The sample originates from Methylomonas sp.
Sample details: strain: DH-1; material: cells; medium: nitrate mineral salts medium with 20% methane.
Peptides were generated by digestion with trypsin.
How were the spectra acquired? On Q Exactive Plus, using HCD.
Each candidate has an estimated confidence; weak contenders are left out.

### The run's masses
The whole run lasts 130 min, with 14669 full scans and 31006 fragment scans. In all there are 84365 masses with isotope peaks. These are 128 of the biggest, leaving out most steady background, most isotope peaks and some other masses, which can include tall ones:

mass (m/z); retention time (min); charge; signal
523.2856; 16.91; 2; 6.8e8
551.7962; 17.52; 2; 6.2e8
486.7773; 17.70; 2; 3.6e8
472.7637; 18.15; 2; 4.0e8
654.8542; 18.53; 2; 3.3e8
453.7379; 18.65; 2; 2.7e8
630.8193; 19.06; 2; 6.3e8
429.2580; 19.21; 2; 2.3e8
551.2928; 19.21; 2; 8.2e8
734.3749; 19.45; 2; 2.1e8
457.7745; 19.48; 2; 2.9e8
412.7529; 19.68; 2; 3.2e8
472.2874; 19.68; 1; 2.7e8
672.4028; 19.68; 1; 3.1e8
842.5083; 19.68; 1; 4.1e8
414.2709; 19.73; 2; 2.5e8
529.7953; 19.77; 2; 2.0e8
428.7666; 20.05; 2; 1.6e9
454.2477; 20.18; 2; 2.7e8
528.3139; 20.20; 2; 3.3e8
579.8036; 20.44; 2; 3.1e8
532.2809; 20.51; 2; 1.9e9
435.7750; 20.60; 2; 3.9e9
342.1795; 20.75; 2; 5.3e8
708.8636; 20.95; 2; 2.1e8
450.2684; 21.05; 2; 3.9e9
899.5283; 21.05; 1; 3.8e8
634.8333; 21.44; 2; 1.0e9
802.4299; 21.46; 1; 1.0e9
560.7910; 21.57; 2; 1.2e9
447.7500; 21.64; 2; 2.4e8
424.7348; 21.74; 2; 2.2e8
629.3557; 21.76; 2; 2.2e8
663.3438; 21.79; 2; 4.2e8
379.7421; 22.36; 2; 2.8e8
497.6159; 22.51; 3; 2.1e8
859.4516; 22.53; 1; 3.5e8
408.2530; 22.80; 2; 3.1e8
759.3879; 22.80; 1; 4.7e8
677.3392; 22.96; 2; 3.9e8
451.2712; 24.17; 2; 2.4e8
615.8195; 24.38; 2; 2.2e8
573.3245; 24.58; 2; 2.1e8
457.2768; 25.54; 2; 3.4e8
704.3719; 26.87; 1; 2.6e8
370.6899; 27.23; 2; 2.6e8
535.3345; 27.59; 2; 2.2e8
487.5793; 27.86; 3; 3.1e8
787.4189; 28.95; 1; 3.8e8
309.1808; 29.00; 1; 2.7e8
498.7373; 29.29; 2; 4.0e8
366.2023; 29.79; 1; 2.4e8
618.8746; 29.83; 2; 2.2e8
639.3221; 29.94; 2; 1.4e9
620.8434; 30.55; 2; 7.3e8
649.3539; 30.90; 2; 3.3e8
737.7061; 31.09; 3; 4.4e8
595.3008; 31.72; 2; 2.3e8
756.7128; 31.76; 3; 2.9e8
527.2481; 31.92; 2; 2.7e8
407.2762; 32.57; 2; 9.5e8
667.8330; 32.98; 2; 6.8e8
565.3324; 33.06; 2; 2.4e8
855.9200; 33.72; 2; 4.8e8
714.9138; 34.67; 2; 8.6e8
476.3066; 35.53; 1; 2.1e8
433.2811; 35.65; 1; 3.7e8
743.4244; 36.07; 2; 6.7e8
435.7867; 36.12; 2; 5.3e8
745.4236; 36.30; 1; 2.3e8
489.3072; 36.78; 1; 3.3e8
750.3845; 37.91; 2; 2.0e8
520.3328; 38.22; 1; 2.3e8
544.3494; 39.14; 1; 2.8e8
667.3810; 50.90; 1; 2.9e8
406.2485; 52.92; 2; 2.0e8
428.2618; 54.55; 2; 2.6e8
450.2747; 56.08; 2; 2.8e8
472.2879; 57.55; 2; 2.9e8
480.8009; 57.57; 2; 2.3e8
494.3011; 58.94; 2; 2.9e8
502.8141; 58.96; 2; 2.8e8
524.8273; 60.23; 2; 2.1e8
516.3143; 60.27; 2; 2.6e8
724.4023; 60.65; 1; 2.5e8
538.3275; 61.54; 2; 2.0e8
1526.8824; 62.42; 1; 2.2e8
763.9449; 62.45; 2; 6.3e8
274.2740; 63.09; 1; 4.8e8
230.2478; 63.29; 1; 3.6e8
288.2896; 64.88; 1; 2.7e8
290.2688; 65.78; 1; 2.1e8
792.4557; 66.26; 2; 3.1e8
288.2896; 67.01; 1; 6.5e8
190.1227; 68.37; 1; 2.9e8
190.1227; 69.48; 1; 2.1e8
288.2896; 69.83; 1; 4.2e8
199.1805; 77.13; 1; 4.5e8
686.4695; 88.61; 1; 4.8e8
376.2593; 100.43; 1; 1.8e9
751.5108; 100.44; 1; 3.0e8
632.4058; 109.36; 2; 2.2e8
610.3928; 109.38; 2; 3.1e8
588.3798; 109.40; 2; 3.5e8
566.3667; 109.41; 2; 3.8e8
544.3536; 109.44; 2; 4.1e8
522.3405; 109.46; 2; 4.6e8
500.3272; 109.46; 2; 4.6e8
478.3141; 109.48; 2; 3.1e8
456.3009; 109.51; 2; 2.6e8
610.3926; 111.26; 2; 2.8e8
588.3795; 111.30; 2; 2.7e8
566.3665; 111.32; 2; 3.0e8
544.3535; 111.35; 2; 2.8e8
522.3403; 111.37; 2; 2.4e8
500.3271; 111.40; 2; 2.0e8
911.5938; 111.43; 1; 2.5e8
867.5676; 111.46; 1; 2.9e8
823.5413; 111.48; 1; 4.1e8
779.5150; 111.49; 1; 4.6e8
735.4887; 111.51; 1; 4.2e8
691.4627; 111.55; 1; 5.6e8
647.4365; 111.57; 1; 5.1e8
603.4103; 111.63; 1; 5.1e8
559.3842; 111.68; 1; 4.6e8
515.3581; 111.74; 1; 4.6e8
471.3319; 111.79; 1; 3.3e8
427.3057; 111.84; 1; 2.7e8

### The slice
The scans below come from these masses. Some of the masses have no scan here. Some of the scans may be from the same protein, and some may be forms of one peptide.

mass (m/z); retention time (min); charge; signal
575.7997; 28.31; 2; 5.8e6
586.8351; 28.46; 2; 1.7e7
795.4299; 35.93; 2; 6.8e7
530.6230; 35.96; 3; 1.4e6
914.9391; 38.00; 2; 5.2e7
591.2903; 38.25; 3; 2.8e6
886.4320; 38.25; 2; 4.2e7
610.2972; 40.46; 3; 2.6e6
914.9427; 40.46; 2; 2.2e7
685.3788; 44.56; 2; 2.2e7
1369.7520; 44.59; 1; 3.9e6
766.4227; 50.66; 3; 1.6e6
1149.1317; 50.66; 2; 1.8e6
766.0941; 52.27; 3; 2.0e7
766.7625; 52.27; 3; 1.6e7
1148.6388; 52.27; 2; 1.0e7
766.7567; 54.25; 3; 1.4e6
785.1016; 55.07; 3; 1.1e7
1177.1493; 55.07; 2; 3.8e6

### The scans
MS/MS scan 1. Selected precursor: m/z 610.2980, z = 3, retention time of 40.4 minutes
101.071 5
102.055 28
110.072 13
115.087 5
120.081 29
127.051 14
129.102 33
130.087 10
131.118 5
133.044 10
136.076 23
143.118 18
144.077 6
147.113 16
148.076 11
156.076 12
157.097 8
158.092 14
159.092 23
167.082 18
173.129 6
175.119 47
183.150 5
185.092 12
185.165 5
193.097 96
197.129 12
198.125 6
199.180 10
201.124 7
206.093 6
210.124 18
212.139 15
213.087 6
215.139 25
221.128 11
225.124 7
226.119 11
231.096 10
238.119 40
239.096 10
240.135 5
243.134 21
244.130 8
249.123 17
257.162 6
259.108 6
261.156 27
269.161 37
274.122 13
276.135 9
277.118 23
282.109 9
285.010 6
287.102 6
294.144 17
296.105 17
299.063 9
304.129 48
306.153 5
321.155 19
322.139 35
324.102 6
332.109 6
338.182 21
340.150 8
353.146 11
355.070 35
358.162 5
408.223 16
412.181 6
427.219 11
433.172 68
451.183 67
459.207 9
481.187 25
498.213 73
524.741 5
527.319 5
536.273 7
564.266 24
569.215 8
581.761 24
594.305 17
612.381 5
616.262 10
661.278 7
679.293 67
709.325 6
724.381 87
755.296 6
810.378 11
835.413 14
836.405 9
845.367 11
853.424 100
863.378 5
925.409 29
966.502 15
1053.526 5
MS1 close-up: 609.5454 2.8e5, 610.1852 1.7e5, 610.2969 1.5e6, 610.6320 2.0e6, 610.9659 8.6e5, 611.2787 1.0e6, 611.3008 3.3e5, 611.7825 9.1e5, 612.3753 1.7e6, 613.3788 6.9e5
ID: (cam)-YTEIDPSIEIIC(cam)YR
ID confidence: fair
Lower-ranked matches: none in contention
Source protein: Pyrophosphate--fructose 6-phosphate 1-phosphotransferase (pfp, A0A177MYZ0, Methylomonas koyamae), if the peptide is right
Annotated peaks: y6 = 853.424 | a1 = 193.097 | y5 = 724.381 | y3 = 498.213 | b3-H2O = 433.172 | b5 = 679.293 | b3 = 451.183 | b2-H2O = 304.129 | y1 = 175.119 | b2 = 322.139 | immonium E = 102.055 | y3-NH3 = 481.187 | int. EI-CO = 215.139 | b4 = 564.266 | immonium Y = 136.076 | int. EI = 243.134 | y2 = 338.182 | y2-NH3 = 321.155 | int. PS-H2O = 167.082 | a2 = 294.144 | int. C(cam)Y-CO = 296.105 | y7 = 966.502 | y1-NH3 = 158.092 | y6-H2O = 835.413 | int. IC(cam) = 274.122 | int. PS = 185.092 | b7-H2O = 845.367 | y6^2+ = 427.219 | immonium C(cam) = 133.044 | int. TE = 231.096 | int. TEID = 459.207 | int. PS-CO = 157.097 | int. EID-H2O = 340.150 | b5-H2O = 661.278 | int. SI = 201.124 | int. EI-H2O = 225.124 | a4 = 536.273 | int. DP = 213.087 | int. C(cam)Y = 324.102 | int. SI-CO = 173.129 | b7 = 863.378 | int. EID = 358.162 | y4^2+ = 306.153

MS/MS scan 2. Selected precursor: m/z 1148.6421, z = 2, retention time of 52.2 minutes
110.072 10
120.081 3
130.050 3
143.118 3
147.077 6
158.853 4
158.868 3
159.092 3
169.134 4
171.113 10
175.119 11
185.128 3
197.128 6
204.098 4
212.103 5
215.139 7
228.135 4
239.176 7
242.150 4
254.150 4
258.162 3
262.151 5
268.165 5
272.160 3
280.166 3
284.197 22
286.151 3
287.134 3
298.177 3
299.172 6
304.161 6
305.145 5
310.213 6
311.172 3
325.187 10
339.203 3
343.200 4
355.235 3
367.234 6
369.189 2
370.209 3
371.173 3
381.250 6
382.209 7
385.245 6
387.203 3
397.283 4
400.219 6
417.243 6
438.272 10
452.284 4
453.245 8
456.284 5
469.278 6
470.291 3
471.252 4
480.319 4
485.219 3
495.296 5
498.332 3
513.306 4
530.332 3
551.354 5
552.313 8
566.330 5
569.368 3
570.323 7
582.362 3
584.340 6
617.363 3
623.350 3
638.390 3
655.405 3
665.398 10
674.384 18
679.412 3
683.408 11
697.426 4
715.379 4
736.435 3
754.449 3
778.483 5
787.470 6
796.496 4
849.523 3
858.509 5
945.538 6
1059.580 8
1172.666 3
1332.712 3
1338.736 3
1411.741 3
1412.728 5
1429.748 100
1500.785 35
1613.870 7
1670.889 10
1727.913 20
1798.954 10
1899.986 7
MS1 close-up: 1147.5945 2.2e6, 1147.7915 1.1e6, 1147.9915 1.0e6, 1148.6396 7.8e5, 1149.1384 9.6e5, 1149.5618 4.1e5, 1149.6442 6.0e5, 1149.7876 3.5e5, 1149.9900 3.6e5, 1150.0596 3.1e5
ID: VAILTAGGLAPC(cam)LNSAIGSLIER
ID confidence: firm
Lower-ranked matches: none in contention
Source protein: Pyrophosphate--fructose 6-phosphate 1-phosphotransferase (pfp, A0A177MYZ0, Methylomonas koyamae)
Annotated peaks: y13 = 1429.748 | y14 = 1500.785 | b3 = 284.197 | y17 = 1727.913 | y6 = 674.384 | b8 = 683.408 | y1 = 175.119 | b2 = 171.113 | b8-H2O = 665.398 | y18 = 1798.954 | y16 = 1670.889 | y10 = 1059.580 | int. LT = 215.139 | y19 = 1899.986 | y15 = 1613.870 | y7 = 787.470 | int. LT-H2O = 197.128 | y3-NH3 = 400.219 | y2 = 304.161 | y9 = 945.538 | int. AGGL = 299.172 | y3 = 417.243 | y13-NH3 = 1412.728 | b9-H2O = 778.483 | y8 = 858.509 | b6-H2O = 551.354 | y4-NH3 = 513.306 | int. LN = 228.135 | int. LTAG = 343.200 | b9 = 796.496 | b5-H2O = 480.319 | b4 = 397.283 | int. SAI-H2O = 254.150 | y13^2+ = 715.379 | int. GLA = 242.150 | int. AI = 185.128 | int. PC(cam)LN = 485.219 | y11 = 1172.666 | y5 = 617.363 | a2 = 143.118 | int. SAI = 272.160 | b10-H2O = 849.523 | b6 = 569.368 | y4 = 530.332 | y2-H2O = 286.151 | int. PC(cam)L = 371.173 | int. GLAP = 339.203 | y13-H2O = 1411.741 | y2-NH3 = 287.134 | b5 = 498.332

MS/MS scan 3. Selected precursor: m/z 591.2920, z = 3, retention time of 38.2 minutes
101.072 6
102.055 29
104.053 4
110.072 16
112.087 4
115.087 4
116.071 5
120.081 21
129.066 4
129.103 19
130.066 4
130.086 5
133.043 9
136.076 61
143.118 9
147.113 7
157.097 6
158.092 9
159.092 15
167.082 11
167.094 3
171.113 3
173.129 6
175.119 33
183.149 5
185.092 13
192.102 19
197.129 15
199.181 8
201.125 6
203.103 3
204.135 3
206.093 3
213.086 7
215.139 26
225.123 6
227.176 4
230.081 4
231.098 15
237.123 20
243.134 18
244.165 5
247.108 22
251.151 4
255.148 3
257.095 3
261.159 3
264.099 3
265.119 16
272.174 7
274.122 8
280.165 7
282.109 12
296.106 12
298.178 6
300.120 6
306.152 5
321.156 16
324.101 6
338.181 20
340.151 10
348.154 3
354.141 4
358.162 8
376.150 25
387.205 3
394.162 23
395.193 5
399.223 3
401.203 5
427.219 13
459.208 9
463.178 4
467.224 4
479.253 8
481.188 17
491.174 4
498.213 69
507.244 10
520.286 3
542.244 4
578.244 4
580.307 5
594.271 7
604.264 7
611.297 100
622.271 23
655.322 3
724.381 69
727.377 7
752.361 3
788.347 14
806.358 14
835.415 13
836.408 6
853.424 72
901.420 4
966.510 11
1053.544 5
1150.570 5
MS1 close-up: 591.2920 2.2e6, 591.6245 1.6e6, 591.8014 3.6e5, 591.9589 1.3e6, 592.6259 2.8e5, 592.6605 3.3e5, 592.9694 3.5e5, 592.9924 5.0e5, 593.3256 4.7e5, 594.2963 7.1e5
ID: YTEIDPSIEIIC(cam)YR
ID confidence: firm
Lower-ranked matches: none in contention
Source protein: Pyrophosphate--fructose 6-phosphate 1-phosphotransferase (pfp, A0A177MYZ0, Methylomonas koyamae)
Annotated peaks: y4 = 611.297 | y6 = 853.424 | y5 = 724.381 | y3 = 498.213 | immonium Y = 136.076 | y1 = 175.119 | immonium E = 102.055 | int. EI-CO = 215.139 | b3-H2O = 376.150 | b3 = 394.162 | b5 = 622.271 | b2-H2O = 247.108 | y2 = 338.181 | a2 = 237.123 | int. EI = 243.134 | y3-NH3 = 481.188 | b2 = 265.119 | y2-NH3 = 321.156 | int. TE = 231.098 | b7-H2O = 788.347 | b7 = 806.358 | int. PS = 185.092 | y6-H2O = 835.415 | y6^2+ = 427.219 | int. C(cam)Y-CO = 296.106 | int. DPS-H2O = 282.109 | y7 = 966.510 | int. PS-H2O = 167.082 | b4 = 507.244 | int. EID-H2O = 340.151 | y1-NH3 = 158.092 | int. TEID = 459.208 | immonium C(cam) = 133.043 | int. II-CO = 199.181 | int. EID = 358.162 | int. IC(cam) = 274.122 | a4 = 479.253 | int. PSI-H2O = 280.165 | int. DP = 213.086 | b5-H2O = 604.264 | y4-NH3 = 594.271 | int. EI-H2O = 225.123 | int. PS-CO = 157.097 | int. SI-CO = 173.129 | int. C(cam)Y = 324.101 | int. SI = 201.125 | int. DPS = 300.120 | int. PSI = 298.178 | y8 = 1053.544 | y4^2+ = 306.152 | immonium R-NH3 = 112.087 | int. II = 227.176 | int. TE-CO = 203.103 | int. IIC(cam) = 387.205

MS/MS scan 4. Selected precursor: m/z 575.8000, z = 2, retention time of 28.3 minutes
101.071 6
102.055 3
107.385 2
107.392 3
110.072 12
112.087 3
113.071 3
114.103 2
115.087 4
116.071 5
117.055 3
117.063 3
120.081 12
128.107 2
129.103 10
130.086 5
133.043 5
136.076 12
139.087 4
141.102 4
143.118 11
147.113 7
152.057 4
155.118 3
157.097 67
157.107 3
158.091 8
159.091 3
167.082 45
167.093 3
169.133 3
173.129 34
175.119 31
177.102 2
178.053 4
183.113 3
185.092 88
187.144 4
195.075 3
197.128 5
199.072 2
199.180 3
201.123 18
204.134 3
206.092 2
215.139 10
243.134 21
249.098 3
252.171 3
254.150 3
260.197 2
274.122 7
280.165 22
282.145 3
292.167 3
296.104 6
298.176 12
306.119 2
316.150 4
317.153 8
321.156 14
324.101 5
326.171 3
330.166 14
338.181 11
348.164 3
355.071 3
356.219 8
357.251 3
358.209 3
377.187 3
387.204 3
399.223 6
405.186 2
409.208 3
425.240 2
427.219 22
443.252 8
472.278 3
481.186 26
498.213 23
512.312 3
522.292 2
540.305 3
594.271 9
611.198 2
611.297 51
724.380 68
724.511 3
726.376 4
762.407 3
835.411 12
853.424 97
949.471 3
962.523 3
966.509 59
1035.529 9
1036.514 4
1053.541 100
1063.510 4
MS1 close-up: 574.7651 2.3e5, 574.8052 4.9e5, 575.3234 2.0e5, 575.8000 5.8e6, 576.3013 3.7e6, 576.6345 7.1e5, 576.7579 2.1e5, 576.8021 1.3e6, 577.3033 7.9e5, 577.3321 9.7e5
Against scan 3, this peptide measures about 621.27 Da lighter. Shared peaks include that scan's y1, y2, y3, y4, y5, y6, y7 and y8. Moved by the same mass: scan 3's b7 to 185.092 (b2 here).
ID: PSIEIIC(cam)YR
ID confidence: firm
Lower-ranked matches: none in contention
Source protein: Pyrophosphate--fructose 6-phosphate 1-phosphotransferase (pfp, A0A177MYZ0, Methylomonas koyamae)
Annotated peaks: y8 = 1053.541 | y6 = 853.424 | b2 = 185.092 | y5 = 724.380 | a2 = 157.097 | y7 = 966.509 | y4 = 611.297 | b2-H2O = 167.082 | int. SI-CO = 173.129 | y1 = 175.119 | y3-NH3 = 481.186 | y3 = 498.213 | b4 = 427.219 | b3-H2O = 280.165 | int. IE = 243.134 | int. SI = 201.123 | int. SIE = 330.166 | y2-NH3 = 321.156 | b3 = 298.176 | y6-H2O = 835.411 | immonium Y = 136.076 | y2 = 338.181 | int. IE-CO = 215.139 | y8-H2O = 1035.529 | y4-NH3 = 594.271 | y1-NH3 = 158.091 | int. SIEI = 443.252 | int. IEI = 356.219 | int. IC(cam) = 274.122 | a4 = 399.223 | int. C(cam)Y = 324.101 | immonium C(cam) = 133.043 | y8-NH3 = 1036.514 | int. SI-H2O = 183.113 | int. IIC(cam) = 387.204 | immonium E = 102.055 | immonium R-NH3 = 112.087 | y1-H2O = 157.107 | b4-H2O = 409.208 | b5 = 540.305 | b5-H2O = 522.292

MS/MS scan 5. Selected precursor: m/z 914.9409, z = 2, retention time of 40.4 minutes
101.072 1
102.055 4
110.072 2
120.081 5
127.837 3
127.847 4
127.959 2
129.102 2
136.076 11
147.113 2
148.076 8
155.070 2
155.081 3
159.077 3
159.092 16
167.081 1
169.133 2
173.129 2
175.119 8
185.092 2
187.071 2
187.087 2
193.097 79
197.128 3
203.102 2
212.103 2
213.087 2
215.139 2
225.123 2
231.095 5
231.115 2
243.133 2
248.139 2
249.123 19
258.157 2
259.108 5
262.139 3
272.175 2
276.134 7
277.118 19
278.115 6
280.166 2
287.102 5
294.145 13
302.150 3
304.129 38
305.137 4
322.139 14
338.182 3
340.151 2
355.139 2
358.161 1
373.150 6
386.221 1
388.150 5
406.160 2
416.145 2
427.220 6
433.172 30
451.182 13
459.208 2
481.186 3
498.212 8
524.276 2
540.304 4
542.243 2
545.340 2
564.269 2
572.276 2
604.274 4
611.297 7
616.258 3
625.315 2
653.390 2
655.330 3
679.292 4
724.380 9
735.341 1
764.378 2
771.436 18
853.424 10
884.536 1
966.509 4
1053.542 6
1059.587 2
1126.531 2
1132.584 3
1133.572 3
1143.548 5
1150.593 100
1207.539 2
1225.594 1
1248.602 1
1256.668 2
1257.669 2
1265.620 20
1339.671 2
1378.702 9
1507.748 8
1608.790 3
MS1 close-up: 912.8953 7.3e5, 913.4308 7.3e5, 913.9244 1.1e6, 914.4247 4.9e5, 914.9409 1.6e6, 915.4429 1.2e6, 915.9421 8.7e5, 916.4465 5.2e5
Against scan 3, this peptide measures about 57.01 Da heavier. Shared peaks include scan 3's y1, y2, y3, y4, y5, y6, y7 and y8. Shifted by that mass: that scan's b2 to 322.139, b3 to 451.182, b4 to 564.269, b5 to 679.292.
ID: (cam)-YTEIDPSIEIIC(cam)YR
ID confidence: good
Lower-ranked matches: none in contention
Source protein: Pyrophosphate--fructose 6-phosphate 1-phosphotransferase (pfp, A0A177MYZ0, Methylomonas koyamae)
Annotated peaks: y9 = 1150.593 | a1 = 193.097 | b2-H2O = 304.129 | b3-H2O = 433.172 | y10 = 1265.620 | b2 = 322.139 | b3 = 451.182 | a2 = 294.145 | immonium Y = 136.076 | y6 = 853.424 | y11 = 1378.702 | y5 = 724.380 | y12 = 1507.748 | y1 = 175.119 | y3 = 498.212 | y4 = 611.297 | y8 = 1053.542 | int. PSIE = 427.220 | int. PSIEI = 540.304 | y7 = 966.509 | immonium E = 102.055 | b5 = 679.292 | y2 = 338.182 | y9-NH3 = 1133.572 | y9-H2O = 1132.584 | y3-NH3 = 481.186 | y13 = 1608.790 | int. PS = 185.092 | int. TEID = 459.208 | b4 = 564.269 | int. EI-CO = 215.139 | int. EID-H2O = 340.151 | int. EI-H2O = 225.123 | int. EI = 243.133 | int. DP = 213.087 | int. PSIEII = 653.390 | int. EID = 358.161 | y10-NH3 = 1248.602 | int. PS-H2O = 167.081

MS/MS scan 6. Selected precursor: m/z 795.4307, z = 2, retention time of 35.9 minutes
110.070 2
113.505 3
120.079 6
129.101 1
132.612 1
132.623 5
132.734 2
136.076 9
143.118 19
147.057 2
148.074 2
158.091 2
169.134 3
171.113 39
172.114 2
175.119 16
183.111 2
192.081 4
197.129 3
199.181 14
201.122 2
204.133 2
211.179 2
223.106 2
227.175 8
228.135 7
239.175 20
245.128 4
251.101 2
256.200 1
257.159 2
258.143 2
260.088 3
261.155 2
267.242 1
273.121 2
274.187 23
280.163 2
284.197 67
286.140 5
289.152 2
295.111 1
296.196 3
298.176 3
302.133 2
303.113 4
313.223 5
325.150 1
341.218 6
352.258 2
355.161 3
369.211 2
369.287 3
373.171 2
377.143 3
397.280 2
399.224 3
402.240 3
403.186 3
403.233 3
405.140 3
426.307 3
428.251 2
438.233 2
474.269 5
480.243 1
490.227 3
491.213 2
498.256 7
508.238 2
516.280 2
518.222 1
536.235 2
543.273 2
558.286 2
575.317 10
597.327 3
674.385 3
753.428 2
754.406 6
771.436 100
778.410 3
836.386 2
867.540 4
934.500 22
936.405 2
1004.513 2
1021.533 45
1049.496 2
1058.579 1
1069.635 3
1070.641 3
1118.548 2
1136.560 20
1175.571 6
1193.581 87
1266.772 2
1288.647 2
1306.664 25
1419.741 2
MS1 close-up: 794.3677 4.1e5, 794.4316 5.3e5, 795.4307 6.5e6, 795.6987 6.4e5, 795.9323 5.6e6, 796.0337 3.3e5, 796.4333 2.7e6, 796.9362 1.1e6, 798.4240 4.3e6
ID: GLLLGDSYPVTAEVR
ID confidence: firm
Lower-ranked matches: none in contention
Source protein: Pyrophosphate--fructose 6-phosphate 1-phosphotransferase (pfp, A0A177MYZ0, Methylomonas koyamae)
Annotated peaks: y7 = 771.436 | y11 = 1193.581 | b3 = 284.197 | y9 = 1021.533 | b2 = 171.113 | y12 = 1306.664 | y2 = 274.187 | y8 = 934.500 | y10 = 1136.560 | a2 = 143.118 | y1 = 175.119 | int. LL-CO = 199.181 | y5 = 575.317 | immonium Y = 136.076 | int. LL = 227.175 | int. PVTAE = 498.256 | y11-H2O = 1175.571 | y7-NH3 = 754.406 | int. LGD = 286.140 | y4 = 474.269 | int. PV-CO = 169.134 | int. PV = 197.129 | y6 = 674.385 | int. LLGD = 399.224 | int. GDS = 260.088 | int. PVTAEV = 597.327 | int. PVT = 298.176 | a4 = 369.287 | y3 = 403.233 | int. LGDS = 373.171 | y9-NH3 = 1004.513 | b2 M+1 = 172.114 | int. SY-CO = 223.106 | y5-NH3 = 558.286 | y13 = 1419.741 | b4 = 397.280 | int. SY = 251.101 | y2-NH3 = 257.159 | y7-H2O = 753.428 | int. PVT-H2O = 280.163 | int. VT = 201.122 | y12-H2O = 1288.647 | int. VT-H2O = 183.111 | int. PVTA = 369.211 | y1-NH3 = 158.091 | int. TAE = 302.133 | y10-H2O = 1118.548 | a3 = 256.200

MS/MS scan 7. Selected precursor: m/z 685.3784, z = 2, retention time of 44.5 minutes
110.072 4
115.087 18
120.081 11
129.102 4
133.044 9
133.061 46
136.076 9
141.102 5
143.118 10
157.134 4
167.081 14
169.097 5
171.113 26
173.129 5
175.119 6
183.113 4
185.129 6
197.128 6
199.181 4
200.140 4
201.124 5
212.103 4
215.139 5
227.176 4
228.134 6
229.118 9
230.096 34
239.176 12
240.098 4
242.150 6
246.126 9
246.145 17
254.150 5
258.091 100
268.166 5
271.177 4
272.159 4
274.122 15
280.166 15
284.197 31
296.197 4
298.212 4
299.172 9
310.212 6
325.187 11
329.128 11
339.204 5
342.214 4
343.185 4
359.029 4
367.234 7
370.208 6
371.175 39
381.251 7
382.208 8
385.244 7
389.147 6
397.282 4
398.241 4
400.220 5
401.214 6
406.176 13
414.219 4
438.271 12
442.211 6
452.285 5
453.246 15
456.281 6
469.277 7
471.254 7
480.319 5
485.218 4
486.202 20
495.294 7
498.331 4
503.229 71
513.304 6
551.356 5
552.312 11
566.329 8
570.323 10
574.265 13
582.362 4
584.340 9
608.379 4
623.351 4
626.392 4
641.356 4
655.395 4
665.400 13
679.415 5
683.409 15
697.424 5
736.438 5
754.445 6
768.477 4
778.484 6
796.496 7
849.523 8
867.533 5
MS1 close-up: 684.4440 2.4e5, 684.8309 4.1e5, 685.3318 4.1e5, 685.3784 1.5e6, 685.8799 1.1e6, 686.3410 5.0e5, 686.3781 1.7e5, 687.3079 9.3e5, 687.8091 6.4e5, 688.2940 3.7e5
Against scan 2, the neutral mass is about 926.53 Da lighter. Recurring here: that scan's b2, b3, b4, b5, b8 and b9. Shifted by that mass: that scan's y11 to 246.145 (y2 here), y13 to 503.229 (y4 here), y14 to 574.265 (y5 here).
ID: VAILTAGGLAPC(cam)LN
ID confidence: firm
Lower-ranked matches: none in contention
Source protein: Pyrophosphate--fructose 6-phosphate 1-phosphotransferase (pfp, A0A177MYZ0, Methylomonas koyamae)
Annotated peaks: y4 = 503.229 | y1 = 133.061 | int. PC(cam)L = 371.175 | b3 = 284.197 | b2 = 171.113 | y4-NH3 = 486.202 | y2 = 246.145 | b8 = 683.409 | y3 = 406.176 | b8-H2O = 665.400 | y5 = 574.265 | int. APC(cam) = 329.128 | a2 = 143.118 | y2-NH3 = 229.118 | immonium C(cam) = 133.044 | int. AGGL = 299.172 | b10-H2O = 849.523 | b9 = 796.496 | b9-H2O = 778.484 | int. LAPC(cam) = 442.211 | y2-H2O = 228.134 | int. GLA = 242.150 | y3-NH3 = 389.147 | b6-H2O = 551.356 | b5-H2O = 480.319 | b10 = 867.533 | int. GLAP = 339.204 | b7 = 626.392 | b7-H2O = 608.379 | int. AIL = 298.212 | b4 = 397.282 | y4-H2O = 485.218 | b5 = 498.331

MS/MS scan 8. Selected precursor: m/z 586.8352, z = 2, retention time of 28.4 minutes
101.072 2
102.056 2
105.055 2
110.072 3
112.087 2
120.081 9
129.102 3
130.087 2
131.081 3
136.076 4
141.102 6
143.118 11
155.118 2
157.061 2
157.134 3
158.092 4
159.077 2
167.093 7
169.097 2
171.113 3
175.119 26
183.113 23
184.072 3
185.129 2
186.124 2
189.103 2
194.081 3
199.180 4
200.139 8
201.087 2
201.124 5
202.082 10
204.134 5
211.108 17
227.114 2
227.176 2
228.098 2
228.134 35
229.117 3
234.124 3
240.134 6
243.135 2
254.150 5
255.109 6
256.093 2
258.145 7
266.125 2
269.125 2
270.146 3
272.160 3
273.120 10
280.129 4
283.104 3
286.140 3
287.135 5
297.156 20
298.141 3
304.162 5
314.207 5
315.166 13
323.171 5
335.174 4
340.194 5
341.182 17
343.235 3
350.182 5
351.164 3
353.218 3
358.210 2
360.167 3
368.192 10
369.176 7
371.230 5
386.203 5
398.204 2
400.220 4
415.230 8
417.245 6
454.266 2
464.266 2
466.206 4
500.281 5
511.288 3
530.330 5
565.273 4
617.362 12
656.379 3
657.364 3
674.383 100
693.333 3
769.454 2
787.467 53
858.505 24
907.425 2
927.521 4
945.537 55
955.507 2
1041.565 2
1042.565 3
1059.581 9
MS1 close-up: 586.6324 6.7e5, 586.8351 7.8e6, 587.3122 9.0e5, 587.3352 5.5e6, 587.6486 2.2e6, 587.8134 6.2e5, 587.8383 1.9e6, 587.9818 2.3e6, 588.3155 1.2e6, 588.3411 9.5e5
Relative to scan 2, the neutral mass is about 1123.61 Da lighter. Shared peaks include that scan's y3, y4, y5, y6, y7, y8, y9 and y10.
ID: LNSAIGSLIER
ID confidence: firm
Lower-ranked matches: none in contention
Source protein: Pyrophosphate--fructose 6-phosphate 1-phosphotransferase (pfp, A0A177MYZ0, Methylomonas koyamae)
Annotated peaks: y6 = 674.383 | y9 = 945.537 | y7 = 787.467 | b2 = 228.134 | y1 = 175.119 | y8 = 858.505 | int. SL-H2O = 183.113 | b3-H2O = 297.156 | b2-NH3 = 211.108 | b3 = 315.166 | y5 = 617.362 | int. IG-CO = 143.118 | b4-H2O = 368.192 | int. NSA = 273.120 | int. NS = 202.082 | y10 = 1059.581 | a2 = 200.139 | b4-NH3 = 369.176 | int. IGS = 258.145 | int. NSA-H2O = 255.109 | int. IGS-H2O = 240.134 | y3 = 417.245 | y4 = 530.330 | b4 = 386.203 | y2 = 304.162 | int. IGSL = 371.230 | y2-NH3 = 287.135 | int. SAI-H2O = 254.150 | int. SLI = 314.207 | int. SL = 201.124 | int. LI-CO = 199.180 | y9-H2O = 927.521 | y3-NH3 = 400.220 | y1-NH3 = 158.092 | int. AI-CO = 157.134 | int. IG = 171.113 | y6-H2O = 656.379 | b3-NH3 = 298.141 | int. SAI = 272.160 | int. NS-H2O = 184.072 | int. SA-CO = 131.081 | int. LI = 227.176 | int. IE = 243.135 | a4 = 358.210 | int. SA = 159.077 | immonium R-NH3 = 112.087 | y9-H2O^2+ = 464.266 | int. AI = 185.129 | immonium E = 102.056 | y7-H2O = 769.454 | y10-H2O = 1041.565

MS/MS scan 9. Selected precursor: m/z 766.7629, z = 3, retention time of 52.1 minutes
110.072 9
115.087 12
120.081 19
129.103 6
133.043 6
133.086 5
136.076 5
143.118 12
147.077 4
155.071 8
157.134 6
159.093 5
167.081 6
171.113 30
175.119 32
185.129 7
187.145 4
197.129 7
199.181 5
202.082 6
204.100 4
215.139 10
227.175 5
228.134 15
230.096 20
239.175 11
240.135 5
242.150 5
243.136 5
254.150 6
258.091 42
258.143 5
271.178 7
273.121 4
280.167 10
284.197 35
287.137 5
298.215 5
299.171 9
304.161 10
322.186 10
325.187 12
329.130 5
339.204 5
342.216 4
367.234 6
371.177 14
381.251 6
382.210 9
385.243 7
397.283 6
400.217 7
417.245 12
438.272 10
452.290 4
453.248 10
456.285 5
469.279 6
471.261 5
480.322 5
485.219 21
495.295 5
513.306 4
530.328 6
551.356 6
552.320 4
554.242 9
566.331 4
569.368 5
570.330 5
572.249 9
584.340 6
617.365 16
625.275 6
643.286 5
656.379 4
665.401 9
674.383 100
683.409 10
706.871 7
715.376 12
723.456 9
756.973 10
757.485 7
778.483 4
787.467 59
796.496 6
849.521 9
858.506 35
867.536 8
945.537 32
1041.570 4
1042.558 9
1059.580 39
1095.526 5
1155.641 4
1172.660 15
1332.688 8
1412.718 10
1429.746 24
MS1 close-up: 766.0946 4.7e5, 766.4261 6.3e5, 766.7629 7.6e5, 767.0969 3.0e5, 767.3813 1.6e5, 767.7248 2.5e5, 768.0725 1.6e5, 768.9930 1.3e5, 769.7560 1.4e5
ID: VAILTAGGLAPC(cam)LNSAIGSLIER via the M+2 peak
ID confidence: firm
Lower-ranked matches: none in contention
Source protein: Pyrophosphate--fructose 6-phosphate 1-phosphotransferase (pfp, A0A177MYZ0, Methylomonas koyamae)
Annotated peaks: y6 = 674.383 | y7 = 787.467 | int. PC(cam) = 258.091 | y10 = 1059.580 | b3 = 284.197 | y8 = 858.506 | y9 = 945.537 | y1 = 175.119 | b2 = 171.113 | y13 = 1429.746 | int. PC(cam)LN = 485.219 | int. PC(cam)-CO = 230.096 | y5 = 617.365 | int. LN = 228.134 | y11 = 1172.660 | int. PC(cam)L = 371.177 | y3 = 417.245 | y13^2+ = 715.376 | a2 = 143.118 | b8 = 683.409 | y13-NH3 = 1412.718 | y2 = 304.161 | int. LT = 215.139 | int. PC(cam)LNS = 572.249 | int. AGGL = 299.171 | y10-NH3 = 1042.558 | b8-H2O = 665.401 | b10-H2O = 849.521 | b10 = 867.536 | y12 = 1332.688 | y3-NH3 = 400.217 | y13-NH3^2+ = 706.871 | int. LT-H2O = 197.129 | int. AI = 185.129 | y4 = 530.328 | b9 = 796.496 | int. NS = 202.082 | b4 = 397.283 | int. AI-CO = 157.134 | immonium C(cam) = 133.043 | b6-H2O = 551.356 | b6 = 569.368 | int. IL = 227.175 | int. GLAP = 339.204 | int. IGS = 258.143 | int. APC(cam) = 329.130 | int. IL-CO = 199.181 | int. IGS-H2O = 240.135 | int. GLA = 242.150 | b5-H2O = 480.322 | int. PC(cam)LNSA = 643.286 | int. AIL = 298.215 | y2-NH3 = 287.137 | int. IE = 243.136 | int. LT-CO = 187.145 | y11-NH3 = 1155.641 | y6-H2O = 656.379 | int. NSA = 273.121 | y10-H2O = 1041.570 | y4-NH3 = 513.306 | b9-H2O = 778.483

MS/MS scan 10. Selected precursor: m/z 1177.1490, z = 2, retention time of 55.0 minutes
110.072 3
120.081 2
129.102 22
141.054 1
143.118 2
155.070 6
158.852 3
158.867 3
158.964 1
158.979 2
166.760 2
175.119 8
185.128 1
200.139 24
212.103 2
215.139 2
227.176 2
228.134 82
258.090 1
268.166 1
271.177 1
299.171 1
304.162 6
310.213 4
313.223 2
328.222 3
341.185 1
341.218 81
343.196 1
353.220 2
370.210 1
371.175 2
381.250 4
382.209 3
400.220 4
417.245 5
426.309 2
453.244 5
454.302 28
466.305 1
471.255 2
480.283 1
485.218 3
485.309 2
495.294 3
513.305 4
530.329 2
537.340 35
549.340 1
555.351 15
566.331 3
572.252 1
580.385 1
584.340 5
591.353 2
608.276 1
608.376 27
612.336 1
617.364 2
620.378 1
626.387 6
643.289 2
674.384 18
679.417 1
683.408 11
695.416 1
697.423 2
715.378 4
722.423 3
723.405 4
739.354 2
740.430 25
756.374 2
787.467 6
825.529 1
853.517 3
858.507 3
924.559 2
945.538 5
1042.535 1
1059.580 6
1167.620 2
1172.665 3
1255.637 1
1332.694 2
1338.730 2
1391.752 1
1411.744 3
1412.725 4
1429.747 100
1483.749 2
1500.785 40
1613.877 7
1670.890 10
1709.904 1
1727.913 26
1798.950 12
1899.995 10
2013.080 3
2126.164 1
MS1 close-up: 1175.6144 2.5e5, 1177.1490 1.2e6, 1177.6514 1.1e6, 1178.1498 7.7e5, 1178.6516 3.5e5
Relative to scan 2, this peptide measures about 57.01 Da heavier. Recurring here: scan 2's y13, y13^2+, y14, y15, y16, y17, y18 and y19. Shifted by that mass: scan 2's b3 to 341.218, b4 to 454.302, b5 to 555.351, b6 to 626.387, b8 to 740.430.
ID: (cam)-VAILTAGGLAPC(cam)LNSAIGSLIER
ID confidence: fair
Lower-ranked matches: none in contention
Source protein: Pyrophosphate--fructose 6-phosphate 1-phosphotransferase (pfp, A0A177MYZ0, Methylomonas koyamae), if the peptide is right
Annotated peaks: y13 = 1429.747 | b2 = 228.134 | b3 = 341.218 | y14 = 1500.785 | b5-H2O = 537.340 | b4 = 454.302 | b6-H2O = 608.376 | y17 = 1727.913 | b8 = 740.430 | a2 = 200.139 | a1 = 129.102 | y6 = 674.384 | b5 = 555.351 | y18 = 1798.950 | b7 = 683.408 | y16 = 1670.890 | y19 = 1899.995 | y1 = 175.119 | y15 = 1613.877 | y7 = 787.467 | b6 = 626.387 | y2 = 304.162 | y10 = 1059.580 | y9 = 945.538 | y3 = 417.245 | y13-NH3 = 1412.725 | y4-NH3 = 513.305 | int. ILT-H2O = 310.213 | y13^2+ = 715.378 | y3-NH3 = 400.220 | b9 = 853.517 | y13-H2O = 1411.744 | int. ILT = 328.222 | y20 = 2013.080 | y8 = 858.507 | y11 = 1172.665 | int. PC(cam)LN = 485.218 | b8-H2O = 722.423 | y14-NH3 = 1483.749 | y4 = 530.329 | y5 = 617.364 | a3 = 313.223 | y12 = 1332.694 | a4 = 426.309 | int. LT = 215.139 | int. PC(cam)L = 371.175 | int. IL = 227.176 | int. PC(cam)LNSA = 643.289 | b10 = 924.559 | int. PC(cam) = 258.090 | int. AGGL = 299.171 | int. LTAG = 343.196 | int. PC(cam)LNS = 572.252 | y17-H2O = 1709.904 | int. AI = 185.128 | y21 = 2126.164

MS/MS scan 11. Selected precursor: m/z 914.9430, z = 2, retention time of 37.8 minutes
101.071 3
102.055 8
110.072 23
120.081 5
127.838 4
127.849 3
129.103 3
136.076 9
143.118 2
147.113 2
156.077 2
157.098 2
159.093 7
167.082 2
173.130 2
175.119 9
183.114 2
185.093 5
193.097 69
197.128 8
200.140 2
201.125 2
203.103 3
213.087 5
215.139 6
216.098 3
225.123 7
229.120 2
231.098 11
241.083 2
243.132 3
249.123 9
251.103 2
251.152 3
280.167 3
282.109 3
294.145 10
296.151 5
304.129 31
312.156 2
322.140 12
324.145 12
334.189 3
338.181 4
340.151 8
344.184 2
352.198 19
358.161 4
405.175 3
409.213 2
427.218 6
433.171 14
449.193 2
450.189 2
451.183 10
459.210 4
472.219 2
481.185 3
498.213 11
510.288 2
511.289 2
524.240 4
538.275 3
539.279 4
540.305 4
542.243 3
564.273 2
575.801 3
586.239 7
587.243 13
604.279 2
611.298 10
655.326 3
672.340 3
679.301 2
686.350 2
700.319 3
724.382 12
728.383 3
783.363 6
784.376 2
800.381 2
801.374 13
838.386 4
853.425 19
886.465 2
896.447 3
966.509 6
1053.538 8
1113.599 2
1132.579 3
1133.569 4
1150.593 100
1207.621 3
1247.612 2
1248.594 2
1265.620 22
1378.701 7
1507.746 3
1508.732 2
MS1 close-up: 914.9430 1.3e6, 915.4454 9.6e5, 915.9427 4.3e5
Same precursor as scan 5, but 3 min earlier. The peaks in common include scan 5's y5, y6, y7, y8, y9, y10, y11 and y12.
ID: (cam)-YTEIDPSIEIIC(cam)YR
ID confidence: fair
Lower-ranked matches: none in contention
Source protein: Pyrophosphate--fructose 6-phosphate 1-phosphotransferase (pfp, A0A177MYZ0, Methylomonas koyamae), if the peptide is right
Annotated peaks: y9 = 1150.593 | a1 = 193.097 | b2-H2O = 304.129 | y10 = 1265.620 | y6 = 853.425 | b3-H2O = 433.171 | b2 = 322.140 | y5 = 724.382 | y3 = 498.213 | int. TE = 231.098 | y4 = 611.298 | a2 = 294.145 | b3 = 451.183 | y1 = 175.119 | immonium Y = 136.076 | y8 = 1053.538 | immonium E = 102.055 | int. EID-H2O = 340.151 | y11 = 1378.701 | int. EI-H2O = 225.123 | y7 = 966.509 | int. EI-CO = 215.139 | int. PSIE = 427.218 | int. PS = 185.093 | int. DP = 213.087 | int. PSIEI = 540.305 | int. TEID = 459.210 | y2 = 338.181 | y9-NH3 = 1133.569 | int. EID = 358.161 | y3-NH3 = 481.185 | y12 = 1507.746 | int. TE-CO = 203.103 | y9^2+ = 575.801 | int. EI = 243.132 | y9-H2O = 1132.579 | int. TEI = 344.184 | int. SI-H2O = 183.114 | int. SI = 201.125 | b4 = 564.273 | int. ID = 229.120 | y10-H2O = 1247.612 | int. PS-CO = 157.098 | int. PS-H2O = 167.082 | y10-NH3 = 1248.594 | int. SI-CO = 173.130

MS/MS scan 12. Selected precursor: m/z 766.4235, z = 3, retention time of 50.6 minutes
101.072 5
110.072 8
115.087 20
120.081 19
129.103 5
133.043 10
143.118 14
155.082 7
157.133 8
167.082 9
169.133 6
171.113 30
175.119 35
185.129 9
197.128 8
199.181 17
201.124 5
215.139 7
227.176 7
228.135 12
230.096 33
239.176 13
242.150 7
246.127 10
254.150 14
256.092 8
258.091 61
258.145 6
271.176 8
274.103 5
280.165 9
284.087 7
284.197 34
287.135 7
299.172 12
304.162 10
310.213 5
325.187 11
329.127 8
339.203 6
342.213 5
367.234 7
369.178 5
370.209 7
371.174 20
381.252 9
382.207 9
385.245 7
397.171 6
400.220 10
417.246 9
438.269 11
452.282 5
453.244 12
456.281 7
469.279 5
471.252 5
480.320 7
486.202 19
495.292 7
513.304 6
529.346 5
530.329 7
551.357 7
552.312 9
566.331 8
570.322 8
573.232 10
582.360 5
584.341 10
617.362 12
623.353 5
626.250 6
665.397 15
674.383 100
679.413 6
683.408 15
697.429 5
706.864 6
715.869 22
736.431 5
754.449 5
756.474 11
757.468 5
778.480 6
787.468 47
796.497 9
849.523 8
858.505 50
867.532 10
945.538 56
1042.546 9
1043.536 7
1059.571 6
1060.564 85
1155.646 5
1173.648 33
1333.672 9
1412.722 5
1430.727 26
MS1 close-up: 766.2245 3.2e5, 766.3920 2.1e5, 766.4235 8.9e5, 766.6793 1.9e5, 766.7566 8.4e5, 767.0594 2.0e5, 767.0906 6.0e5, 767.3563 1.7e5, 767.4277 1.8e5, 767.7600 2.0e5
Against scan 2, the neutral mass is about 0.98 Da heavier. Shared peaks include that scan's y2, y3, y4, y5, y6, y7, y8 and y9. Moved by the same mass, divided by the ion's charge: that scan's y10 to 1060.564, y11 to 1173.648, y13 to 1430.727, y13^2+ to 715.869.
ID: VAILTAGGLAPC(cam)LN(deam)SAIGSLIER
ID confidence: firm
Lower-ranked matches: none in contention
Source protein: Pyrophosphate--fructose 6-phosphate 1-phosphotransferase (pfp, A0A177MYZ0, Methylomonas koyamae)
Annotated peaks: y6 = 674.383 | y10 = 1060.564 | int. PC(cam) = 258.091 | y9 = 945.538 | y8 = 858.505 | y7 = 787.468 | y1 = 175.119 | b3 = 284.197 | y11 = 1173.648 | int. PC(cam)-CO = 230.096 | b2 = 171.113 | y13 = 1430.727 | y13^2+ = 715.869 | int. PC(cam)L = 371.174 | int. PC(cam)LN(deam) = 486.202 | int. IL-CO = 199.181 | b8 = 683.408 | b8-H2O = 665.397 | a2 = 143.118 | int. GGL = 228.135 | y5 = 617.362 | int. AGGL = 299.172 | b10 = 867.532 | y2 = 304.162 | immonium C(cam) = 133.043 | y3-NH3 = 400.220 | int. PC(cam)LN(deam)S = 573.232 | y12 = 1333.672 | y3 = 417.246 | int. AI = 185.129 | b9 = 796.497 | y10-H2O = 1042.546 | int. AI-CO = 157.133 | int. APC(cam) = 329.127 | int. LT-H2O = 197.128 | b10-H2O = 849.523 | int. N(deam)SA-H2O = 256.092 | y10-NH3 = 1043.536 | y2-NH3 = 287.135 | int. GLA = 242.150 | b6-H2O = 551.357 | y4 = 530.329 | b5-H2O = 480.320 | int. LT = 215.139 | int. IL = 227.176 | y4-NH3 = 513.304 | b9-H2O = 778.480 | int. IGS = 258.145 | int. GLAP = 339.203 | y13-H2O^2+ = 706.864 | int. N(deam)SA = 274.103 | int. SL = 201.124 | y11-H2O = 1155.646 | y13-H2O = 1412.722

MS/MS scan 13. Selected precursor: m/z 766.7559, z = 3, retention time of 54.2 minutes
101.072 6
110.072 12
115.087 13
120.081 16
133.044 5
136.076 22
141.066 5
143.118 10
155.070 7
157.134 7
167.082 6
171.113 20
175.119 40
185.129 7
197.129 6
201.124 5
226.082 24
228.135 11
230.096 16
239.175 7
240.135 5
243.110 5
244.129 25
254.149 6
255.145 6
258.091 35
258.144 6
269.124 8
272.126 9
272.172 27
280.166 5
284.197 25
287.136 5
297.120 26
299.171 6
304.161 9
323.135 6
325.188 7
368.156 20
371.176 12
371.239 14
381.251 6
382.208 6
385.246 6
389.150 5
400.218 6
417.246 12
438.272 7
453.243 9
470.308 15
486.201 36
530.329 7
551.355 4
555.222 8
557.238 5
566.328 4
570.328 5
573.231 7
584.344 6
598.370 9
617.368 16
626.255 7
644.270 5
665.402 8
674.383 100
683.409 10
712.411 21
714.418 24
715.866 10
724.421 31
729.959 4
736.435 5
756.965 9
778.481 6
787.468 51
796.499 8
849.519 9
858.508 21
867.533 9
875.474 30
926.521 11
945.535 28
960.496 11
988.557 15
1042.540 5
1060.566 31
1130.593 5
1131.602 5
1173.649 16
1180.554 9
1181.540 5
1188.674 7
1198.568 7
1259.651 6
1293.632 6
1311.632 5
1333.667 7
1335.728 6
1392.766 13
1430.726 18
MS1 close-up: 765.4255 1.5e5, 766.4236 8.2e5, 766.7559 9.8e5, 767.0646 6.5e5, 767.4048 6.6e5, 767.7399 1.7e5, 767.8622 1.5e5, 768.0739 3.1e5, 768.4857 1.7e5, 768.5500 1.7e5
ID: VAILTAGGLAPC(cam)LN(deam)SAIGSLIER via the M+1 peak
ID confidence: good
Lower-ranked matches: none in contention
Source protein: Pyrophosphate--fructose 6-phosphate 1-phosphotransferase (pfp, A0A177MYZ0, Methylomonas koyamae)
Annotated peaks: y6 = 674.383 | y7 = 787.468 | y1 = 175.119 | int. PC(cam)LN(deam) = 486.201 | y10 = 1060.566 | y9 = 945.535 | b3 = 284.197 | y8 = 858.508 | b2 = 171.113 | y13 = 1430.726 | y5 = 617.368 | y11 = 1173.649 | int. PC(cam)L = 371.176 | y3 = 417.246 | int. GGL = 228.135 | b8 = 683.409 | y13^2+ = 715.866 | a2 = 143.118 | b10-H2O = 849.519 | y2 = 304.161 | b10 = 867.533 | b9 = 796.499 | b8-H2O = 665.402 | y4 = 530.329 | int. PC(cam)LN(deam)S = 573.231 | y12 = 1333.667 | int. IGS = 258.144 | y3-NH3 = 400.218 | int. AGGL = 299.171 | b9-H2O = 778.481 | immonium C(cam) = 133.044 | int. PC(cam)LN(deam)SA = 644.270 | int. C(cam)LN(deam) = 389.150 | int. IGS-H2O = 240.135 | y2-NH3 = 287.136 | b6-H2O = 551.355

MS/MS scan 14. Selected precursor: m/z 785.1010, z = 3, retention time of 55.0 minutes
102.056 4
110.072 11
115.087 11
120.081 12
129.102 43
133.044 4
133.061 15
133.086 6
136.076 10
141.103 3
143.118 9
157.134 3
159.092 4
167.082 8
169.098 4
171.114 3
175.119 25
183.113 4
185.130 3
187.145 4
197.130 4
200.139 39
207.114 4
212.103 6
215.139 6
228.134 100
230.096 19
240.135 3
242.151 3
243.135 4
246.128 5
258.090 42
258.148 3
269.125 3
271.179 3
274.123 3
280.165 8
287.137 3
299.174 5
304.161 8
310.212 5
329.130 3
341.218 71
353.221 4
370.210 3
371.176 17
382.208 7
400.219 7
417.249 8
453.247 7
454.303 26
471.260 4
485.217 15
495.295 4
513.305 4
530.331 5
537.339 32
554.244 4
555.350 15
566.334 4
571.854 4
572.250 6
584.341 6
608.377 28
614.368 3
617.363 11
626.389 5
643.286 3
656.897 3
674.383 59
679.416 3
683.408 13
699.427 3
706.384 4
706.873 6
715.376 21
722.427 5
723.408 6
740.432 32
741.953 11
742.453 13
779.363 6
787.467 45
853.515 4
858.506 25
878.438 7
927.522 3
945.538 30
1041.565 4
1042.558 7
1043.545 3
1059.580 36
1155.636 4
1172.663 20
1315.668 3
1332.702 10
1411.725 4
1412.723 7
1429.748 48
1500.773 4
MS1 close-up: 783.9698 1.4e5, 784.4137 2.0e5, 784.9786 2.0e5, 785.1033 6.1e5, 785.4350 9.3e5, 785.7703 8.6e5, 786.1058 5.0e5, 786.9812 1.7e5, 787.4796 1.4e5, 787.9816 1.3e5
Against scan 2, the neutral mass is about 57.01 Da heavier. Shared peaks include that scan's y7, y8, y9, y10, y11, y13, y13^2+ and y14. Moved by the same mass: scan 2's b4 to 454.303, b5 to 555.350, b6 to 626.389, b8 to 740.432, b9 to 853.515.
ID: (cam)-VAILTAGGLAPC(cam)LNSAIGSLIER
ID confidence: fair
Lower-ranked matches: none in contention
Source protein: Pyrophosphate--fructose 6-phosphate 1-phosphotransferase (pfp, A0A177MYZ0, Methylomonas koyamae), if the peptide is right
Annotated peaks: b2 = 228.134 | b3 = 341.218 | y6 = 674.383 | y13 = 1429.748 | y7 = 787.467 | a1 = 129.102 | int. PC(cam) = 258.090 | a2 = 200.139 | y10 = 1059.580 | b5-H2O = 537.339 | b8 = 740.432 | y9 = 945.538 | b6-H2O = 608.377 | b4 = 454.303 | y1 = 175.119 | y8 = 858.506 | y13^2+ = 715.376 | y11 = 1172.663 | int. PC(cam)-CO = 230.096 | int. PC(cam)L = 371.176 | b5 = 555.350 | int. PC(cam)LN = 485.217 | b7 = 683.408 | y5 = 617.363 | y12 = 1332.702 | int. GL-CO = 143.118 | y3 = 417.249 | y2 = 304.161 | y10-NH3 = 1042.558 | y13-NH3 = 1412.723 | y3-NH3 = 400.219 | int. PC(cam)LNS = 572.250 | int. LT = 215.139 | b6 = 626.389 | y4 = 530.331 | b8-H2O = 722.427 | int. C(cam)L-CO = 246.128 | int. AGGL = 299.174 | b9 = 853.515 | int. IE = 243.135 | y11-NH3 = 1155.636 | immonium E = 102.056 | int. LT-H2O = 197.130 | y14 = 1500.773 | immonium C(cam) = 133.044 | y4-NH3 = 513.305 | y13-H2O = 1411.725 | int. LT-CO = 187.145 | int. AP = 169.098 | y10-H2O = 1041.565 | int. GLA = 242.151 | int. AI-CO = 157.134 | int. C(cam)L = 274.123 | y2-NH3 = 287.137 | int. PC(cam)LNSA = 643.286 | y9-H2O = 927.522 | int. APC(cam) = 329.130 | int. AP-CO = 141.103 | int. GL = 171.114 | y12-NH3 = 1315.668 | int. AI = 185.130

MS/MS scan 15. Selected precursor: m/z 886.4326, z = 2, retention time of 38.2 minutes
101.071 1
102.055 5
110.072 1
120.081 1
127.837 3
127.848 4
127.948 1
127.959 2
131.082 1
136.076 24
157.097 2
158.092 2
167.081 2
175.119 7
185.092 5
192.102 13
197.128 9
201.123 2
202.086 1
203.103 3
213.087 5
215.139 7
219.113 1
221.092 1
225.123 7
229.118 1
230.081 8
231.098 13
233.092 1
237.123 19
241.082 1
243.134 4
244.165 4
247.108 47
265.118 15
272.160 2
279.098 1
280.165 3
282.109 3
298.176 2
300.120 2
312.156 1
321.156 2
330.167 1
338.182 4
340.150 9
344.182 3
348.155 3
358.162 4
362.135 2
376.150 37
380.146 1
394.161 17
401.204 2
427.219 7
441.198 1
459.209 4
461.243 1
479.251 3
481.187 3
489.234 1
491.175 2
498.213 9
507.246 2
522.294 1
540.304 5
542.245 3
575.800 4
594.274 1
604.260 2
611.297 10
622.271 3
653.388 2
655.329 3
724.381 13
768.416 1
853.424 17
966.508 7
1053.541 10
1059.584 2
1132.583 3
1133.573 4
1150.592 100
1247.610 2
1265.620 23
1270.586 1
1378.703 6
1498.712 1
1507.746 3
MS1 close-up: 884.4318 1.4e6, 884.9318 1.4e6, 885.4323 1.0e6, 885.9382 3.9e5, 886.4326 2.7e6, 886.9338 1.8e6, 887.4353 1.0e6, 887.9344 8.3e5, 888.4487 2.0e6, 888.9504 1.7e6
Same neutral mass as scan 3, in a different charge state and at about the same time. Shared peaks include scan 3's y1, y2, y3, y4, y5, y6, y7 and y8.
ID: YTEIDPSIEIIC(cam)YR
ID confidence: firm
Lower-ranked matches: none in contention
Source protein: Pyrophosphate--fructose 6-phosphate 1-phosphotransferase (pfp, A0A177MYZ0, Methylomonas koyamae)
Annotated peaks: y9 = 1150.592 | b2-H2O = 247.108 | b3-H2O = 376.150 | immonium Y = 136.076 | y10 = 1265.620 | a2 = 237.123 | b3 = 394.161 | y6 = 853.424 | b2 = 265.118 | int. TE = 231.098 | y5 = 724.381 | y4 = 611.297 | y8 = 1053.541 | y3 = 498.213 | int. EID-H2O = 340.150 | int. EI-H2O = 225.123 | y1 = 175.119 | int. PSIE = 427.219 | int. EI-CO = 215.139 | y7 = 966.508 | y11 = 1378.703 | int. PSIEI = 540.304 | int. PS = 185.092 | immonium E = 102.055 | int. DP = 213.087 | int. TEID = 459.209 | int. EI = 243.134 | y2 = 338.182 | y9^2+ = 575.800 | int. EID = 358.162 | y9-NH3 = 1133.573 | int. TE-CO = 203.103 | y9-H2O = 1132.583 | y12 = 1507.746 | y3-NH3 = 481.187 | int. TEI = 344.182 | int. PSI-H2O = 280.165 | a4 = 479.251 | int. DPS-H2O = 282.109 | b5 = 622.271 | int. PSI = 298.176 | int. PS-H2O = 167.081 | b5-H2O = 604.260 | y1-NH3 = 158.092 | int. PSIEII = 653.388 | int. PS-CO = 157.097 | b4 = 507.246 | y2-NH3 = 321.156 | int. SI = 201.123 | int. DPS = 300.120 | y10-H2O = 1247.610 | y4-NH3 = 594.274 | b4-H2O = 489.234 | int. ID = 229.118 | int. SIE-H2O = 312.156 | int. SIE = 330.167

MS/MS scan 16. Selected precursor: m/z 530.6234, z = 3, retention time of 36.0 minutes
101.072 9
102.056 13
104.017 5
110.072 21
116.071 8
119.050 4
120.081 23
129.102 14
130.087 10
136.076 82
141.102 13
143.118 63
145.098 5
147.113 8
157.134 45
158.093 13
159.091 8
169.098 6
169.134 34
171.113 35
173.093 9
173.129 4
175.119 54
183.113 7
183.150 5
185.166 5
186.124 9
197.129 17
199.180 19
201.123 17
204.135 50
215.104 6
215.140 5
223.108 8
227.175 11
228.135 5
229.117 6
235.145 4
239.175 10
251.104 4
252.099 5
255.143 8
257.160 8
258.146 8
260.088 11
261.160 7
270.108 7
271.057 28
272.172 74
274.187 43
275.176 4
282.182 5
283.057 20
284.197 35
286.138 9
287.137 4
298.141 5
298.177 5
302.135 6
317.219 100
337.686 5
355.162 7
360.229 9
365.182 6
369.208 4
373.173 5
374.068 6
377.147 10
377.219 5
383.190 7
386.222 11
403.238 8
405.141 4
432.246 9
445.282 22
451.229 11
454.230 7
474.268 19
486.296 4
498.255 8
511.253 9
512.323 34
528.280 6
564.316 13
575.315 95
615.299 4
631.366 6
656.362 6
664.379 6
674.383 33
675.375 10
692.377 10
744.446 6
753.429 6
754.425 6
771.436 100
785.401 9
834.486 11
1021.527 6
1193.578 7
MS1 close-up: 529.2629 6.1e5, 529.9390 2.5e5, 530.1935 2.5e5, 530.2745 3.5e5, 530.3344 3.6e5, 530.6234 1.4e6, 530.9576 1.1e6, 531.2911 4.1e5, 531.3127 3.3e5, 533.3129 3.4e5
The same neutral mass as scan 6, in a different charge state and at about the same time. Recurring here: that scan's y1, y2, y4, y5, y6, y7, y9 and y11.
ID: GLLLGDSYPVTAEVR
ID confidence: firm
Lower-ranked matches: none in contention
Source protein: Pyrophosphate--fructose 6-phosphate 1-phosphotransferase (pfp, A0A177MYZ0, Methylomonas koyamae)
Annotated peaks: y7 = 771.436 | y5 = 575.315 | immonium Y = 136.076 | a2 = 143.118 | y1 = 175.119 | y2 = 274.187 | b3 = 284.197 | b2 = 171.113 | y6 = 674.383 | y4 = 474.268 | immonium E = 102.056 | y1-NH3 = 158.093 | int. GDS = 260.088 | y7^2+ = 386.222 | int. LGD = 286.138 | y2-NH3 = 257.160 | int. PVTAE = 498.255 | y11 = 1193.578 | y7-H2O = 753.429 | b7 = 656.362 | y9 = 1021.527 | int. TAE = 302.135 | int. PVT = 298.177 | y7-H2O^2+ = 377.219 | int. LGDS = 373.173

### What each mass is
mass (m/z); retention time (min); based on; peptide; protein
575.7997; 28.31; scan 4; PSIEIIC(cam)YR; pfp
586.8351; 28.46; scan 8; LNSAIGSLIER; pfp
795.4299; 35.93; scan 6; GLLLGDSYPVTAEVR; pfp
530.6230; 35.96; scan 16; GLLLGDSYPVTAEVR; pfp
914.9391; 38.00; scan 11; (cam)-YTEIDPSIEIIC(cam)YR (uncertain); pfp, if the peptide is right
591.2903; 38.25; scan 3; YTEIDPSIEIIC(cam)YR; pfp
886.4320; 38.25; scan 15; YTEIDPSIEIIC(cam)YR; pfp
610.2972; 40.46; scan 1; (cam)-YTEIDPSIEIIC(cam)YR (uncertain); pfp, if the peptide is right
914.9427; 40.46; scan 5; (cam)-YTEIDPSIEIIC(cam)YR; pfp
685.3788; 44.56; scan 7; VAILTAGGLAPC(cam)LN; pfp
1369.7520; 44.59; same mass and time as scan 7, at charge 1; VAILTAGGLAPC(cam)LN; pfp
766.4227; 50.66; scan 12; VAILTAGGLAPC(cam)LN(deam)SAIGSLIER; pfp
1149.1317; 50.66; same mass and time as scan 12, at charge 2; VAILTAGGLAPC(cam)LN(deam)SAIGSLIER; pfp
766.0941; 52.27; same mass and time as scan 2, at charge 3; VAILTAGGLAPC(cam)LNSAIGSLIER; pfp
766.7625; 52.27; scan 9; VAILTAGGLAPC(cam)LNSAIGSLIER via the M+2 peak; pfp
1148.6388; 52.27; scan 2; VAILTAGGLAPC(cam)LNSAIGSLIER; pfp
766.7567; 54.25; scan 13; VAILTAGGLAPC(cam)LN(deam)SAIGSLIER via the M+1 peak; pfp
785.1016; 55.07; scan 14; (cam)-VAILTAGGLAPC(cam)LNSAIGSLIER (uncertain); pfp, if the peptide is right
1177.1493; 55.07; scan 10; (cam)-VAILTAGGLAPC(cam)LNSAIGSLIER (uncertain); pfp, if the peptide is right

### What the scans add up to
- Scans 2, 3, 4, 5, 6, 7, 8, 9, 12, 13, 15 and 16: 6 peptides of Pyrophosphate--fructose 6-phosphate 1-phosphotransferase (pfp, A0A177MYZ0, Methylomonas koyamae). These scans cover residues 7-43 and 48-62 of its 409 residues. Scans 1, 10, 11 and 14 may belong here too.